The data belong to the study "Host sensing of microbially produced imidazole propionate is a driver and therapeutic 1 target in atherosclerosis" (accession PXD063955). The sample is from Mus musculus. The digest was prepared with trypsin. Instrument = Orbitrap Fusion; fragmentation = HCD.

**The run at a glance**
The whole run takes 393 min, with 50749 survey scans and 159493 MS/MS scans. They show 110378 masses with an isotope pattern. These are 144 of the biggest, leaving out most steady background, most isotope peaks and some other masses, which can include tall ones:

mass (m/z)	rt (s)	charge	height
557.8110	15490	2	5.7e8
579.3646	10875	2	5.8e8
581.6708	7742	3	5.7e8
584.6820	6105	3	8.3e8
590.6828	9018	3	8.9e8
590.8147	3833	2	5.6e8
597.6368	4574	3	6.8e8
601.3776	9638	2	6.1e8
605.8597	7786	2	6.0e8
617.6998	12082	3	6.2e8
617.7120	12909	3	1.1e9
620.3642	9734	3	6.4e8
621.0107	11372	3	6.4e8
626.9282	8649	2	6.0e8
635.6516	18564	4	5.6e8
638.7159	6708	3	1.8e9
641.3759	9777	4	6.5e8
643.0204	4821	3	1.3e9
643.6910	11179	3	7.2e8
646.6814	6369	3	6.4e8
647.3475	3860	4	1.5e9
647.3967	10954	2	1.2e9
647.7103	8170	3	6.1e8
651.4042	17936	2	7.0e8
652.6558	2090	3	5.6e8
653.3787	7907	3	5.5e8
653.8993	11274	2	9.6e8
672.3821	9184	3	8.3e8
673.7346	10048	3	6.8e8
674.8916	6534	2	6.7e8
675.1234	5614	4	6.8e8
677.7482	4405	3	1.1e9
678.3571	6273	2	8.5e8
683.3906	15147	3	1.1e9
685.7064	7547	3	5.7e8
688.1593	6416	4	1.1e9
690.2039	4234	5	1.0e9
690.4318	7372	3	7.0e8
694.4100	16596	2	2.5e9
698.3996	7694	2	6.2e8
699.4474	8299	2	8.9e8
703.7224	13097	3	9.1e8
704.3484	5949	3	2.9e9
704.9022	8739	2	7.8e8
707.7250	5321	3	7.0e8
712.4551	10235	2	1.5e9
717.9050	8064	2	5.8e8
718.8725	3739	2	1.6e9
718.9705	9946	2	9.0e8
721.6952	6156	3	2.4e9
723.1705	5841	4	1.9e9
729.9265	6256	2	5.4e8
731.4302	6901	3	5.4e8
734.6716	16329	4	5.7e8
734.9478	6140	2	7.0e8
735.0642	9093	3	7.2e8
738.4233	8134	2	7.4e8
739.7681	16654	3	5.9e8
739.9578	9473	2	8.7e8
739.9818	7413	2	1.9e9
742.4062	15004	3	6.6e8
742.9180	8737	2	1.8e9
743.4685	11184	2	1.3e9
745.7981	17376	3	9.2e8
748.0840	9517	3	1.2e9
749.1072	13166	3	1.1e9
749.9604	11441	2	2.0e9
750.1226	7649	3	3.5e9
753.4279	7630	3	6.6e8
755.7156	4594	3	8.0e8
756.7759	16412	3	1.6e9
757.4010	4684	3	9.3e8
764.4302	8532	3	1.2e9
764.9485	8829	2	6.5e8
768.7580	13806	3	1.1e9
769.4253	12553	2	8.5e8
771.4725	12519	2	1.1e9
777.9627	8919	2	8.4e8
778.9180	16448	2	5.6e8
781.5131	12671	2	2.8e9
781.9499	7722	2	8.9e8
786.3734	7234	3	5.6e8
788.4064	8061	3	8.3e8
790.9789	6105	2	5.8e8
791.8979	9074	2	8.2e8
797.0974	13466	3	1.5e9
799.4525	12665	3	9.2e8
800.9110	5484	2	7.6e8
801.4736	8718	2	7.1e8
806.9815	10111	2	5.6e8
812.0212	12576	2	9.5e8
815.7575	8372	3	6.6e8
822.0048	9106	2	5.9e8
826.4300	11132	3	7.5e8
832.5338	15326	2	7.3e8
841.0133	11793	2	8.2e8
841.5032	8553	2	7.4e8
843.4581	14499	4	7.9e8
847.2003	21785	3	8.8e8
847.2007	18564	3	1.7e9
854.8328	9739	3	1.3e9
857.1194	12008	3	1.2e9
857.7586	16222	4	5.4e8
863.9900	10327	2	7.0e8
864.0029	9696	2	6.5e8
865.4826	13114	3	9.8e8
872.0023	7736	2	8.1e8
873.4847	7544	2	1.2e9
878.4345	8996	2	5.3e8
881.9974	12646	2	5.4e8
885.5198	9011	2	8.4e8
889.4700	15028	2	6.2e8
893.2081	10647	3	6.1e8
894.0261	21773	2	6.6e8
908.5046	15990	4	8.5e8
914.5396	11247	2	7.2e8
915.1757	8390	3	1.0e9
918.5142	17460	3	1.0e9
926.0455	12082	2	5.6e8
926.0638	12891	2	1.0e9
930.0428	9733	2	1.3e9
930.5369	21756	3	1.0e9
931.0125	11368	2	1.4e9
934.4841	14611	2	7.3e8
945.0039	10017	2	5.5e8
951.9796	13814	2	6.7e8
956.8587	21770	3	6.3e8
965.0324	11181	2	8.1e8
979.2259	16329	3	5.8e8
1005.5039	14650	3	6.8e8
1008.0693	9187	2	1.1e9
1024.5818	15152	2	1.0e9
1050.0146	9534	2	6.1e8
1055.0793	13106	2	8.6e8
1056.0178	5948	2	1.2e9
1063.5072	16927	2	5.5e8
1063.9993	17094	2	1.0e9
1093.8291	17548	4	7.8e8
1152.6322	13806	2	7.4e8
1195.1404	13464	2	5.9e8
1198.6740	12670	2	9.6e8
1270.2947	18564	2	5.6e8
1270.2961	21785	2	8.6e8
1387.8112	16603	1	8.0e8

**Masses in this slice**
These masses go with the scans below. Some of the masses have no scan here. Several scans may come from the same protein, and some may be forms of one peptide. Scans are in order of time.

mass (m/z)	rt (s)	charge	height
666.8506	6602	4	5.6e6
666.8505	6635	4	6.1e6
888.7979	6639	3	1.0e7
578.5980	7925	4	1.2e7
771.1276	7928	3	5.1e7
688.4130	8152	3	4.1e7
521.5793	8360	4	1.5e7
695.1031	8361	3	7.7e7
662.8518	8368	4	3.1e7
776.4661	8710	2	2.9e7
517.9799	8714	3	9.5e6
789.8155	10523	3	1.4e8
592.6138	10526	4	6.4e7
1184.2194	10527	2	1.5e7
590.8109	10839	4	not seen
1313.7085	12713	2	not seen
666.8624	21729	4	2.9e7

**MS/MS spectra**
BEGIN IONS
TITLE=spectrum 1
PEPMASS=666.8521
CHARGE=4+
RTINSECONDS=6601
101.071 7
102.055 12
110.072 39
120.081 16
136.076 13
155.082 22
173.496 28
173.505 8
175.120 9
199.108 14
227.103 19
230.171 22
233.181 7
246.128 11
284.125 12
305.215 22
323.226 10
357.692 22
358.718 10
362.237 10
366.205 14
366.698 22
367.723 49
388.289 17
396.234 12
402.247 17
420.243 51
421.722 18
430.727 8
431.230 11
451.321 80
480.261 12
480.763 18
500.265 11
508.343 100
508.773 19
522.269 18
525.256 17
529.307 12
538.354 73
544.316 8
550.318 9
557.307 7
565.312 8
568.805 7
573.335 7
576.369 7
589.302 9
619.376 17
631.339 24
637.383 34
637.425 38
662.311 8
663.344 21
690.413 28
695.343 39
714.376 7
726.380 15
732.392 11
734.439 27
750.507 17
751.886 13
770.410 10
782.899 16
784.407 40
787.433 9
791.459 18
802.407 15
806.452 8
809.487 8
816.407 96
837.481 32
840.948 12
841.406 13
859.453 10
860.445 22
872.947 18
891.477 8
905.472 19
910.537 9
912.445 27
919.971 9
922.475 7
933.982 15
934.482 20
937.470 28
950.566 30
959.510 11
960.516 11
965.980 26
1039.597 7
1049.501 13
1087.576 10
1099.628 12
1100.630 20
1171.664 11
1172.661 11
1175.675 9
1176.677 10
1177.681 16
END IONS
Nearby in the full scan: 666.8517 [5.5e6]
Suggested sequence: (tmtpro)-GPNVDM(ox)SRPDIEIEGPEGK(tmtpro)
Estimated confidence: 0.99
Competing matches: none
Source protein: AHNAK nucleoprotein (Ahnak, E9Q616)
Assigned peaks: 451.321 y1, 508.343 y2, 637.383 y3, 734.439 y4, 367.723 y4²⁺, 791.459 y5, 396.234 y5²⁺, 362.237 b1, 573.335 b3, 787.433 b5, 589.302 b8²⁺, 695.343 b10²⁺, 751.886 b11²⁺, 816.407 b12²⁺, 872.947 b13²⁺, 937.470 b14²⁺, 965.980 b15²⁺, 619.376 y3-H2O, 358.718 y4-H2O²⁺, 770.410 b5-NH3, 284.125 internal EGP, 102.055 imm. E, 305.215 intact tag
Further peaks fit a co-eluting peptide: (tmtpro)-GTINFLHADC(cam)DK(tmtpro) [z=3] - 576.369 b3, 690.413 b4, 726.380 y3, 837.481 b5, 841.406 y4, 912.445 y5, 950.566 b6, 1049.501 y6

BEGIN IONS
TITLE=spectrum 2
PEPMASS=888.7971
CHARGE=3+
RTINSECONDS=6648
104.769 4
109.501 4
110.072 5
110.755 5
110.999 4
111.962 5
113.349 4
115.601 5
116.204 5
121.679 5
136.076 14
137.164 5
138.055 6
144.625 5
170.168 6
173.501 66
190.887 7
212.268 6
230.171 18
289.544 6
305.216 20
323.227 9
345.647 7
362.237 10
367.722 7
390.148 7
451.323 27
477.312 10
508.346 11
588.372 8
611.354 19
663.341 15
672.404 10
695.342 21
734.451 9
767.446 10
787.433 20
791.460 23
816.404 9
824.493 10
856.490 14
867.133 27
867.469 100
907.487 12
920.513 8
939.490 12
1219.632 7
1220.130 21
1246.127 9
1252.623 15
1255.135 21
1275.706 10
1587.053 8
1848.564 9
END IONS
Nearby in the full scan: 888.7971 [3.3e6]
The same neutral mass as scan 1, in a different charge state. Shared peaks include that scan's b5, b10²⁺, b12²⁺, y1, y2, y4, y4²⁺ and y5.
Suggested sequence: (tmtpro)-GPNVDM(ox)SRPDIEIEGPEGK(tmtpro)
Estimated confidence: 0.99
Competing matches: none
Source protein: AHNAK nucleoprotein (Ahnak, E9Q616)
Assigned peaks: 451.323 y1, 508.346 y2, 734.451 y4, 367.722 y4²⁺, 791.460 y5, 920.513 y6, 1275.706 y9, 939.490 y14²⁺, 362.237 b1, 672.404 b4, 787.433 b5, 695.342 b10²⁺, 816.404 b12²⁺, 907.487 y14-CH4SO²⁺, 867.469 precursor-CH4SO³⁺, 305.216 intact tag

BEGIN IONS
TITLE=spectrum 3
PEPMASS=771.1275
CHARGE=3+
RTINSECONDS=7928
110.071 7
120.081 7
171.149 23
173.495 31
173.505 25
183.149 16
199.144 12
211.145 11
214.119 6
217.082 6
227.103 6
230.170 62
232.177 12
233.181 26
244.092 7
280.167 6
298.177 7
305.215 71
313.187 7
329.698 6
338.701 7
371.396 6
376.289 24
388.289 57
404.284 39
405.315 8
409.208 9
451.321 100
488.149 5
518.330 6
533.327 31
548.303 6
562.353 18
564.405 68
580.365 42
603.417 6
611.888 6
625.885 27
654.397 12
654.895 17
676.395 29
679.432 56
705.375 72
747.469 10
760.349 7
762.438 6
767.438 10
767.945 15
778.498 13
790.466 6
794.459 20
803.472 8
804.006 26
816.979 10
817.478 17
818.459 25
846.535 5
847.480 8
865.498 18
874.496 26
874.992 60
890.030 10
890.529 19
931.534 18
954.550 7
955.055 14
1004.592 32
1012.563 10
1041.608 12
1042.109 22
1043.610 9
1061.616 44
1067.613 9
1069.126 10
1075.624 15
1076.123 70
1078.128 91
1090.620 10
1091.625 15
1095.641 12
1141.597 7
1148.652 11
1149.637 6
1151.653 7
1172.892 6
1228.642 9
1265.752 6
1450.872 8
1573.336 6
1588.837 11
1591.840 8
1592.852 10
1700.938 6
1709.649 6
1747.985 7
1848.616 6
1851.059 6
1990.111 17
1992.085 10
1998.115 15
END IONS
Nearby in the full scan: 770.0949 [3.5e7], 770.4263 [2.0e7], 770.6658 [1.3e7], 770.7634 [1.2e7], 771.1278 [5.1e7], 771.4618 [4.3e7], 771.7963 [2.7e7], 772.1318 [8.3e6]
Suggested sequence: (tmtpro)-VEGDIK(tmtpro)GPEVDIK(tmtpro)
Estimated confidence: 0.50
Competing matches: (tmtpro)-VEGDLK(tmtpro)GPEVDIK(tmtpro), 0.50
Mass alone cannot separate the I and L versions.
Source protein: AHNAK nucleoprotein (Ahnak, E9Q616)
Assigned peaks for the first candidate: 451.321 y1, 564.405 y2, 679.432 y3, 778.498 y4, 1004.592 y6, 1061.616 y7, 747.469 y8²⁺, 804.006 y9²⁺, 890.030 y11²⁺, 954.550 y12²⁺, 404.284 b1, 533.327 b2, 705.375 b4, 818.459 b5, 625.885 b6²⁺, 654.397 b7²⁺, 767.438 b9²⁺, 816.979 b10²⁺, 1747.985 b11, 874.496 b11²⁺, 1043.610 y7-H2O, 376.289 a1, 562.353 a3, 790.466 a5, 603.417 internal IK(tmtpro)G, 305.215 intact tag, 654.895 b7²⁺ iso1, 767.945 b9²⁺ iso1, 817.478 b10²⁺ iso1, 890.529 y11²⁺ iso1, 955.055 y12²⁺ iso1

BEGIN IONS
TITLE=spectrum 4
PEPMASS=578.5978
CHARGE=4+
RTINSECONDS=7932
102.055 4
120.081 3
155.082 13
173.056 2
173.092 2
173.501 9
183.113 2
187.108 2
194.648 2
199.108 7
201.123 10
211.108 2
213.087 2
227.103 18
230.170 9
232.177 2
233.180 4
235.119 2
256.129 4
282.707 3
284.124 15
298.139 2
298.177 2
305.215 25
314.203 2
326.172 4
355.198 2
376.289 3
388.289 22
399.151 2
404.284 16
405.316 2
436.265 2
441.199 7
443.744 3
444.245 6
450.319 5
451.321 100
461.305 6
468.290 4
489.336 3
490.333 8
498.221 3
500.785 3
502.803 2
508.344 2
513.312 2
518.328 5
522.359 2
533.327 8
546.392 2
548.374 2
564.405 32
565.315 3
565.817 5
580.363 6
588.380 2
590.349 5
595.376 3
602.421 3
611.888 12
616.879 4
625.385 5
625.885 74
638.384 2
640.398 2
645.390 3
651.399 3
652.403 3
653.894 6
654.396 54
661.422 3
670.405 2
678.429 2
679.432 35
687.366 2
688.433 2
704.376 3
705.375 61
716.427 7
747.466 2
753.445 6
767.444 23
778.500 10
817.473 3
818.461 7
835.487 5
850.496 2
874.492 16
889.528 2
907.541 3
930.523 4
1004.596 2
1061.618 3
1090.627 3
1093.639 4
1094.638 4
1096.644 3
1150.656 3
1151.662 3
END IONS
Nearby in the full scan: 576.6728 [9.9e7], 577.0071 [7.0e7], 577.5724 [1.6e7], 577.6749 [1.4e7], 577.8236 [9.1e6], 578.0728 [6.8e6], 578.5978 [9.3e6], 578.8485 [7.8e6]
Suggested sequence: (tmtpro)-VEGDIK(tmtpro)GPEVDIK(tmtpro)
Estimated confidence: 0.50
Competing matches: (tmtpro)-VEGDLK(tmtpro)GPEVDIK(tmtpro), 0.50
Mass alone cannot separate the I and L versions.
Source protein: AHNAK nucleoprotein (Ahnak, E9Q616)
Assigned peaks for the first candidate: 451.321 y1, 564.405 y2, 282.707 y2²⁺, 679.432 y3, 778.500 y4, 907.541 y5, 1004.596 y6, 502.803 y6²⁺, 1061.618 y7, 747.466 y8²⁺, 404.284 b1, 533.327 b2, 590.349 b3, 705.375 b4, 818.461 b5, 625.885 b6²⁺, 654.396 b7²⁺, 767.444 b9²⁺, 874.492 b11²⁺, 546.392 y2-H2O, 661.422 y3-H2O, 889.528 y5-H2O, 687.366 b4-H2O, 616.879 b6-H2O²⁺, 645.390 b7-H2O²⁺, 376.289 a1, 155.082 internal GP, 173.056 internal GD, 199.108 internal PE-CO, 227.103 internal PE, 284.124 internal GPE, 326.172 internal PEV, 441.199 internal PEVD, 490.333 internal K(tmtpro)G, 716.427 internal K(tmtpro)GPE, 102.055 imm. E, 305.215 intact tag

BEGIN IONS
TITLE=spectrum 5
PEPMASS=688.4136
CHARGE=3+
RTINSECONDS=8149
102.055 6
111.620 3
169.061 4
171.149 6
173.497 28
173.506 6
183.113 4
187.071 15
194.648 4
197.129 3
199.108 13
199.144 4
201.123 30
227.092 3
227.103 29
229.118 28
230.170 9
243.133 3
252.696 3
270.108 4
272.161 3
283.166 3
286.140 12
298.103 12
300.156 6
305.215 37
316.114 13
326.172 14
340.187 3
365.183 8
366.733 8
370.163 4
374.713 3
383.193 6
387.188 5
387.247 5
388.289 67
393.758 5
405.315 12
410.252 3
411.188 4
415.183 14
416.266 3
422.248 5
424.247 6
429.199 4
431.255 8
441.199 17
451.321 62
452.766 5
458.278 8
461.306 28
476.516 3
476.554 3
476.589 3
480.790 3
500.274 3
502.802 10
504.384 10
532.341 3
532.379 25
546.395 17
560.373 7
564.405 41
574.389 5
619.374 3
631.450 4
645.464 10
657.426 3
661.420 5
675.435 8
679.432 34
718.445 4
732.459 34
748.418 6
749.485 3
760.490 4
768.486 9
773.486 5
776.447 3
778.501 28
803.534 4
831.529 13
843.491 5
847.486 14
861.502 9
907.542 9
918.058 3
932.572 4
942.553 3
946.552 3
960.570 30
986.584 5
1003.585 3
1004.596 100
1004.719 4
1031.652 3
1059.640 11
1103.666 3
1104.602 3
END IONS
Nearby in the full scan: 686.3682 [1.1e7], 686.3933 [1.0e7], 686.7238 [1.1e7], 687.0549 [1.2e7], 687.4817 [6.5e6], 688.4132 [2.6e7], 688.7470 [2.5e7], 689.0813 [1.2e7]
Suggested sequence: VEGEIK(tmtpro)VPEVDIK(tmtpro)
Estimated confidence: 0.99
Competing matches: none
Source protein: AHNAK nucleoprotein (Ahnak, E9Q616)
Assigned peaks: 451.321 y1, 564.405 y2, 679.432 y3, 778.501 y4, 907.542 y5, 1004.596 y6, 502.802 y6²⁺, 1103.666 y7, 768.486 y8²⁺, 918.058 y11²⁺, 229.118 b2, 286.140 b3, 415.183 b4, 960.570 b6, 480.790 b6²⁺, 1059.640 b7, 546.395 y2-H2O, 661.420 y3-H2O, 760.490 y4-H2O, 986.584 y6-H2O, 942.553 b6-H2O, 201.123 a2, 387.188 a4, 932.572 a6, 298.103 internal EGE-H2O, 300.156 internal GEI, 316.114 internal EGE, 326.172 internal VPE, 429.199 internal EGEI, 441.199 internal PEVD, 645.464 internal IK(tmtpro)V, 657.426 internal EIK(tmtpro)-H2O, 675.435 internal EIK(tmtpro), 732.459 internal GEIK(tmtpro), 102.055 imm. E, 305.215 intact tag

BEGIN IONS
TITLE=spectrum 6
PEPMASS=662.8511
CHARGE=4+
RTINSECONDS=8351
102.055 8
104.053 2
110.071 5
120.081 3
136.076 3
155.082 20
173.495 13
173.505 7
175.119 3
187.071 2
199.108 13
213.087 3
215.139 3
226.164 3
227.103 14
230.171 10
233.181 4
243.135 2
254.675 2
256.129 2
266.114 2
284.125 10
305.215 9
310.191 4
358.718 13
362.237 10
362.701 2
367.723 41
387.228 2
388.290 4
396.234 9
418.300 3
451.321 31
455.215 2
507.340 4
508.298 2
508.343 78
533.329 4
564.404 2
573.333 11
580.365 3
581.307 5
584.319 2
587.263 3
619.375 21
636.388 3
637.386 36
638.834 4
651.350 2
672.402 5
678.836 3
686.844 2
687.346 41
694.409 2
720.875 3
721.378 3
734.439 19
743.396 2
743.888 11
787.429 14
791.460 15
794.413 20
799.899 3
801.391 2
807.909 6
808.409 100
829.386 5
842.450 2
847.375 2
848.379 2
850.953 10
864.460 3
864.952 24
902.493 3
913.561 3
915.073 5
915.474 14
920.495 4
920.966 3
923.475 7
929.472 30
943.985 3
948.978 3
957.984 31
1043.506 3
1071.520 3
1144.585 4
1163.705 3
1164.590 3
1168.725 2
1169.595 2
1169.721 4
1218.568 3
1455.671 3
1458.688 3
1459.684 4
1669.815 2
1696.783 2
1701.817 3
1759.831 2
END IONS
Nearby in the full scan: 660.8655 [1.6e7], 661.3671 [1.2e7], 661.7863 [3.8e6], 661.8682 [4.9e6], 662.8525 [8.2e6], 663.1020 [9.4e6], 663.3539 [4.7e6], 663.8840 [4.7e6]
Against scan 2, this peptide measures about 15.99 Da lighter. The peaks in common include scan 2's b4, b5, y1, y2, y4, y4²⁺, y5 and y6. Moved by the same mass, divided by the ion's charge: that scan's b10²⁺ to 687.346, b12²⁺ to 808.409.
Suggested sequence: (tmtpro)-GPNVDMSRPDIEIEGPEGK(tmtpro)
Estimated confidence: 0.99
Competing matches: none
Source protein: AHNAK nucleoprotein (Ahnak, E9Q616)
Assigned peaks: 451.321 y1, 226.164 y1²⁺, 508.343 y2, 254.675 y2²⁺, 637.386 y3, 734.439 y4, 367.723 y4²⁺, 791.460 y5, 396.234 y5²⁺, 920.495 y6, 362.237 b1, 573.333 b3, 672.402 b4, 787.429 b5, 581.307 b8²⁺, 687.346 b10²⁺, 743.888 b11²⁺, 808.409 b12²⁺, 864.952 b13²⁺, 929.472 b14²⁺, 957.984 b15²⁺, 619.375 y3-H2O, 310.191 y3-H2O²⁺, 358.718 y4-H2O²⁺, 387.228 y5-H2O²⁺, 902.493 y6-H2O, 1144.585 b8-NH3, 678.836 b10-NH3²⁺, 799.899 b12-NH3²⁺, 920.966 b14-NH3²⁺, 948.978 b15-H2O²⁺, 155.082 internal GP, 187.071 internal EG, 199.108 internal PE-CO, 213.087 internal PD, 215.139 internal IE-CO, 227.103 internal PE, 243.135 internal IE, 266.114 internal EGP-H2O, 284.125 internal EGP, 455.215 internal PDIE, 102.055 imm. E, 104.053 imm. M, 305.215 intact tag

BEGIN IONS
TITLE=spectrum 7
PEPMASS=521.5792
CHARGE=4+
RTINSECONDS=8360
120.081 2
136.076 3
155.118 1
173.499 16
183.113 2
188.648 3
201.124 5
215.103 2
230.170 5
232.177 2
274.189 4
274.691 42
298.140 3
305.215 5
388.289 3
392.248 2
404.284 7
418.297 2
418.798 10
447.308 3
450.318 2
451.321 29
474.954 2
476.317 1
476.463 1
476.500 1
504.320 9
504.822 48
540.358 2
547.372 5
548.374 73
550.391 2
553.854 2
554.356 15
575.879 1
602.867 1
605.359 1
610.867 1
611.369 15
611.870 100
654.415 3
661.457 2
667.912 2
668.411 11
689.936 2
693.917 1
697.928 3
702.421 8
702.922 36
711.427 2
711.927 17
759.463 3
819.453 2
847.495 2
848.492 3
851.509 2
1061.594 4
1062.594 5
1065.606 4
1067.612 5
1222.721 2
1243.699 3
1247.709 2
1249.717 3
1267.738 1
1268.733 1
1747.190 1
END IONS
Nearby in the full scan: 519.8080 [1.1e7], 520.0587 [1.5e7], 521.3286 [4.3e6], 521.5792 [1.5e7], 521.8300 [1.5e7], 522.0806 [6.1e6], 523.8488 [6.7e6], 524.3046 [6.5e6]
Suggested sequence: (tmtpro)-VK(tmtpro)GDVDISLPK(tmtpro)
Estimated confidence: 0.99
Competing matches: none
Source protein: AHNAK nucleoprotein (Ahnak, E9Q616)
Assigned peaks: 451.321 y1, 548.374 y2, 274.691 y2²⁺, 661.457 y3, 1247.709 y9, 404.284 b1, 418.798 b2²⁺, 447.308 b3²⁺, 504.822 b4²⁺, 554.356 b5²⁺, 611.870 b6²⁺, 668.411 b7²⁺, 711.927 b8²⁺, 602.867 b6-H2O²⁺, 702.922 b8-H2O²⁺, 759.463 b9-H2O²⁺, 183.113 internal IS-H2O, 201.124 internal IS, 215.103 internal DV, 605.359 internal K(tmtpro)GD, 305.215 intact tag

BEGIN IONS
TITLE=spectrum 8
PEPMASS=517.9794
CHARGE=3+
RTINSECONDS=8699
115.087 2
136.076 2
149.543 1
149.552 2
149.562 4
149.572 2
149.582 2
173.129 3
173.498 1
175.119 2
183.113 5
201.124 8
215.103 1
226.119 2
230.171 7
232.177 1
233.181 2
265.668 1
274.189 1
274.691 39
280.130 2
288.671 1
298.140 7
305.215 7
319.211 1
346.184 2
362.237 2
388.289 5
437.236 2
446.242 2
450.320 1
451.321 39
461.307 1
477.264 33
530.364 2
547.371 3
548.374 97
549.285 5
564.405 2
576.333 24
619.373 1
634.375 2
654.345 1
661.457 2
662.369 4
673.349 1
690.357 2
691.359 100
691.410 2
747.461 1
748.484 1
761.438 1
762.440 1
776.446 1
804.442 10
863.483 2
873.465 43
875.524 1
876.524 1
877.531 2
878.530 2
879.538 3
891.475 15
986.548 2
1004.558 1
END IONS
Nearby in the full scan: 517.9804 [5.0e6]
Relative to scan 7, this peptide measures about 531.37 Da lighter. The peaks in common include scan 7's y1, y2, y2²⁺ and y3.
Suggested sequence: (tmtpro)-GDVDISLPK(tmtpro)
Estimated confidence: 0.99
Competing matches: none
Source protein: AHNAK nucleoprotein (Ahnak, E9Q616)
Assigned peaks: 451.321 y1, 548.374 y2, 274.691 y2²⁺, 661.457 y3, 748.484 y4, 362.237 b1, 477.264 b2, 576.333 b3, 691.359 b4, 804.442 b5, 891.475 b6, 1004.558 b7, 530.364 y2-H2O, 673.349 b4-H2O, 873.465 b6-H2O, 986.548 b7-H2O, 776.446 a5, 863.483 a6, 173.129 internal IS-CO, 183.113 internal IS-H2O, 201.124 internal IS, 215.103 internal DV, 305.215 intact tag

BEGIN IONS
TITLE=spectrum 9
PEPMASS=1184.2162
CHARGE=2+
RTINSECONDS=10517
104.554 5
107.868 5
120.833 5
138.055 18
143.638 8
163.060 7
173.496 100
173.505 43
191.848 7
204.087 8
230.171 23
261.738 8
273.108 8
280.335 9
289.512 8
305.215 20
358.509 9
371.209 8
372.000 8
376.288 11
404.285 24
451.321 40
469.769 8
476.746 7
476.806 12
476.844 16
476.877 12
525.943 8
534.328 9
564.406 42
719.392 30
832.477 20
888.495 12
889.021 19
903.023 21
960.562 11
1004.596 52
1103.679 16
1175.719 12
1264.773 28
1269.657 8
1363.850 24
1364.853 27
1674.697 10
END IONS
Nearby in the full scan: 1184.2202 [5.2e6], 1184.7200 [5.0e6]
Against scan 5, the neutral mass is about 304.20 Da heavier. Recurring here: scan 5's y1, y2 and y6. Shifted by that mass: scan 5's b4 to 719.392, b6 to 1264.773, b7 to 1363.850.
Suggested sequence: (tmtpro)-VEGEIK(tmtpro)VPEVDIK(tmtpro)
Estimated confidence: 0.99
Competing matches: none
Source protein: AHNAK nucleoprotein (Ahnak, E9Q616)
Assigned peaks: 451.321 y1, 564.406 y2, 1004.596 y6, 404.285 b1, 719.392 b4, 832.477 b5, 1264.773 b6, 1363.850 b7, 376.288 a1, 1175.719 precursor-NH3²⁺, 305.215 intact tag, 1364.853 b7 iso1

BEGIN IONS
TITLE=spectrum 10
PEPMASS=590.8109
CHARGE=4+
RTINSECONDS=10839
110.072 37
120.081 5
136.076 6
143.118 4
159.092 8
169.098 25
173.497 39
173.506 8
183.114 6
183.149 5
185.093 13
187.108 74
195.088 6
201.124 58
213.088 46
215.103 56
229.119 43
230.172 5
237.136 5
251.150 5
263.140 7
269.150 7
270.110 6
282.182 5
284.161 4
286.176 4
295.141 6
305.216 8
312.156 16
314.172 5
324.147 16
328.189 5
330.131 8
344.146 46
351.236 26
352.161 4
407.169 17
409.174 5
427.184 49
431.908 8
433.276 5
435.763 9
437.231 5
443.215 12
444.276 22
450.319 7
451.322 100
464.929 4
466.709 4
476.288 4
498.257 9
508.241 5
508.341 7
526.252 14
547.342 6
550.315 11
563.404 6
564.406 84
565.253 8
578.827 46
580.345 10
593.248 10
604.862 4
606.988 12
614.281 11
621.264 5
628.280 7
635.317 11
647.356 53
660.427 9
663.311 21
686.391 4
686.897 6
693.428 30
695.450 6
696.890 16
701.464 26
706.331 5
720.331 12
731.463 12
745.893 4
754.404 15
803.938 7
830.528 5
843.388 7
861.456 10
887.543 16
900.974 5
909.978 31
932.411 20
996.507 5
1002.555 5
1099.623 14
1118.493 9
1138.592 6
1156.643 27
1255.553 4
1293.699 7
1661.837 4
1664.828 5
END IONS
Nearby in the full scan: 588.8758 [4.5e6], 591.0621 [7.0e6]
Suggested sequence: VDIDVPDVDVHGPDWHLK(tmtpro)
Estimated confidence: 0.99
Competing matches: none
Source protein: AHNAK nucleoprotein (Ahnak, E9Q616)
Assigned peaks: 451.322 y1, 564.406 y2, 701.464 y3, 351.236 y3²⁺, 887.543 y4, 444.276 y4²⁺, 1099.623 y6, 550.315 y6²⁺, 1156.643 y7, 578.827 y7²⁺, 1293.699 y8, 647.356 y8²⁺, 431.908 y8³⁺, 696.890 y9²⁺, 464.929 y9³⁺, 754.404 y10²⁺, 803.938 y11²⁺, 861.456 y12²⁺, 909.978 y13²⁺, 606.988 y13³⁺, 215.103 b2, 328.189 b3, 443.215 b4, 435.763 y4-NH3²⁺, 745.893 y10-NH3²⁺, 900.974 y13-H2O²⁺, 187.108 a2, 185.093 internal PD-CO, 195.088 internal HG, 201.124 internal DI-CO, 213.088 internal PD, 229.119 internal DI, 237.136 internal VH, 251.150 internal HL, 270.110 internal GPD, 312.156 internal DVP, 314.172 internal VDV, 324.147 internal WH, 330.131 internal DVD, 344.146 internal DID, 352.161 internal DVH, 407.169 internal HGPD, 427.184 internal DVPD, 437.231 internal WHL, 526.252 internal PDVDV, 663.311 internal PDVDVH, 110.072 imm. H, 159.092 imm. W, 305.216 intact tag

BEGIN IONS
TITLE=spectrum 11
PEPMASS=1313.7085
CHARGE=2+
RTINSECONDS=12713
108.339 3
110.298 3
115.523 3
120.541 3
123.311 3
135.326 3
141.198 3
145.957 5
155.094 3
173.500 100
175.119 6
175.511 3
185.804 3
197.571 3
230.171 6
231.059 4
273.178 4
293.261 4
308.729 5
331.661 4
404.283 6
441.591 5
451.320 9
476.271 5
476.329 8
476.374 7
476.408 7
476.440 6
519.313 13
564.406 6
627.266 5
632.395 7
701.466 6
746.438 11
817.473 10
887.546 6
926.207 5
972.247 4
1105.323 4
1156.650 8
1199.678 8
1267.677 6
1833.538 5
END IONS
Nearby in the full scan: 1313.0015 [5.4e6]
Suggested sequence: (tmtpro)-VDINAPDVDVQGPDWHLK(tmtpro)
Estimated confidence: 0.99
Competing matches: none
Source protein: AHNAK nucleoprotein (Ahnak, E9Q616)
Assigned peaks: 451.320 y1, 564.406 y2, 701.466 y3, 887.546 y4, 1156.650 y7, 404.283 b1, 519.313 b2, 632.395 b3, 746.438 b4, 817.473 b5, 1267.677 y8-NH3

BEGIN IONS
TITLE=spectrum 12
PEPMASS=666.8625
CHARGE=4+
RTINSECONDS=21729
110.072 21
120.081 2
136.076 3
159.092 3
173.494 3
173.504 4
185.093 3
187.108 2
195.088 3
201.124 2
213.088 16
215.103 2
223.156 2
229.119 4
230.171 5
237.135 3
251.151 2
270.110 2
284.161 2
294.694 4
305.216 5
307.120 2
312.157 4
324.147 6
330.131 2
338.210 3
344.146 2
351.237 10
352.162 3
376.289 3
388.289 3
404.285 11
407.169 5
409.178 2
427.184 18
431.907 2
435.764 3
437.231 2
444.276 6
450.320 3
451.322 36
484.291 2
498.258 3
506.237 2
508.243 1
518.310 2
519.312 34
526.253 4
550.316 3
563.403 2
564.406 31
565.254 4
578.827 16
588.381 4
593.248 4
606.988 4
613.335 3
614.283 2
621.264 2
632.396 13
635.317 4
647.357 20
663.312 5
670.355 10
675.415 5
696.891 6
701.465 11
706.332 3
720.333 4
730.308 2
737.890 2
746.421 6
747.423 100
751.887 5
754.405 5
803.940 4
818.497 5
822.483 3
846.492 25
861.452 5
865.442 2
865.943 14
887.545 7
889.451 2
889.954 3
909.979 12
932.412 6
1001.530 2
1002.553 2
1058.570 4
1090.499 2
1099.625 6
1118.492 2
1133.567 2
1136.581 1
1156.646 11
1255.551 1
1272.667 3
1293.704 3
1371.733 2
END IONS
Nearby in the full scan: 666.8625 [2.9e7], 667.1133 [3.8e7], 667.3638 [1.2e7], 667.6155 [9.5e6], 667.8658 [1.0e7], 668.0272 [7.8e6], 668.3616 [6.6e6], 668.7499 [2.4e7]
Relative to scan 10, the neutral mass is about 304.21 Da heavier. Recurring here: that scan's y8²⁺, y8³⁺, y9²⁺, y10²⁺, y11²⁺, y12²⁺, y13²⁺ and y13³⁺. Shifted by that mass: that scan's b2 to 519.312, b3 to 632.396, b4 to 747.423.
Suggested sequence: (tmtpro)-VDIDVPDVDVHGPDWHLK(tmtpro)
Estimated confidence: 0.99
Competing matches: none
Source protein: AHNAK nucleoprotein (Ahnak, E9Q616)
Assigned peaks: 451.322 y1, 564.406 y2, 701.465 y3, 351.237 y3²⁺, 887.545 y4, 444.276 y4²⁺, 1099.625 y6, 550.316 y6²⁺, 1156.646 y7, 578.827 y7²⁺, 1293.704 y8, 647.357 y8²⁺, 431.907 y8³⁺, 696.891 y9²⁺, 754.405 y10²⁺, 803.940 y11²⁺, 861.452 y12²⁺, 909.979 y13²⁺, 606.988 y13³⁺, 404.285 b1, 519.312 b2, 632.396 b3, 747.423 b4, 846.492 b5, 1058.570 b7, 1272.667 b9, 1371.733 b10, 889.451 b14²⁺, 435.764 y4-NH3²⁺, 376.289 a1, 818.497 a5, 185.093 internal PD-CO, 187.108 internal DV-CO, 195.088 internal HG, 201.124 internal DI-CO, 213.088 internal PD, 215.103 internal DV, 223.156 internal HL-CO, 229.119 internal DI, 237.135 internal VH, 251.151 internal HL, 270.110 internal GPD, 312.157 internal DVP, 324.147 internal WH, 330.131 internal DVD, 344.146 internal DID, 352.162 internal DVH, 407.169 internal HGPD, 427.184 internal DVPD, 437.231 internal WHL, 526.253 internal PDVDV, 663.312 internal PDVDVH, 110.072 imm. H, 159.092 imm. W, 305.216 intact tag, 889.954 b14²⁺ iso1

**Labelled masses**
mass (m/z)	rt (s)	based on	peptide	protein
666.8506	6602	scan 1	(tmtpro)-GPNVDM(ox)SRPDIEIEGPEGK(tmtpro)	Ahnak
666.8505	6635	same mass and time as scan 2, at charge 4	(tmtpro)-GPNVDM(ox)SRPDIEIEGPEGK(tmtpro)	Ahnak
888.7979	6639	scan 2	(tmtpro)-GPNVDM(ox)SRPDIEIEGPEGK(tmtpro)	Ahnak
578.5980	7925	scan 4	(tmtpro)-VEGDIK(tmtpro)GPEVDIK(tmtpro) (I or L uncertain)	Ahnak
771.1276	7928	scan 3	(tmtpro)-VEGDIK(tmtpro)GPEVDIK(tmtpro) (I or L uncertain)	Ahnak
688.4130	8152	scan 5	VEGEIK(tmtpro)VPEVDIK(tmtpro)	Ahnak
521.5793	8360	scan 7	(tmtpro)-VK(tmtpro)GDVDISLPK(tmtpro)	Ahnak
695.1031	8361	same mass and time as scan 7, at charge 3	(tmtpro)-VK(tmtpro)GDVDISLPK(tmtpro)	Ahnak
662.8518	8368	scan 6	(tmtpro)-GPNVDMSRPDIEIEGPEGK(tmtpro)	Ahnak
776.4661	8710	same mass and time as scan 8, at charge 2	(tmtpro)-GDVDISLPK(tmtpro)	Ahnak
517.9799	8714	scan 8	(tmtpro)-GDVDISLPK(tmtpro)	Ahnak
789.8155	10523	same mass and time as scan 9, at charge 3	(tmtpro)-VEGEIK(tmtpro)VPEVDIK(tmtpro)	Ahnak
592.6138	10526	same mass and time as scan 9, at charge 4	(tmtpro)-VEGEIK(tmtpro)VPEVDIK(tmtpro)	Ahnak
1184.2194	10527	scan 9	(tmtpro)-VEGEIK(tmtpro)VPEVDIK(tmtpro)	Ahnak
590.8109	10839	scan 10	VDIDVPDVDVHGPDWHLK(tmtpro)	Ahnak
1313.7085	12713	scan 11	(tmtpro)-VDINAPDVDVQGPDWHLK(tmtpro)	Ahnak
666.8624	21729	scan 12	(tmtpro)-VDIDVPDVDVHGPDWHLK(tmtpro)	Ahnak

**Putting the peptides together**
- Scans 1, 2, 3, 4, 5, 6, 7, 8, 9, 10, 11 and 12: 7 peptides of AHNAK nucleoprotein (Ahnak, E9Q616). These scans cover residues 2401-2419, 2451-2474, 2478-2495, 2590-2602 and 2606-2623 of its 5656 residues.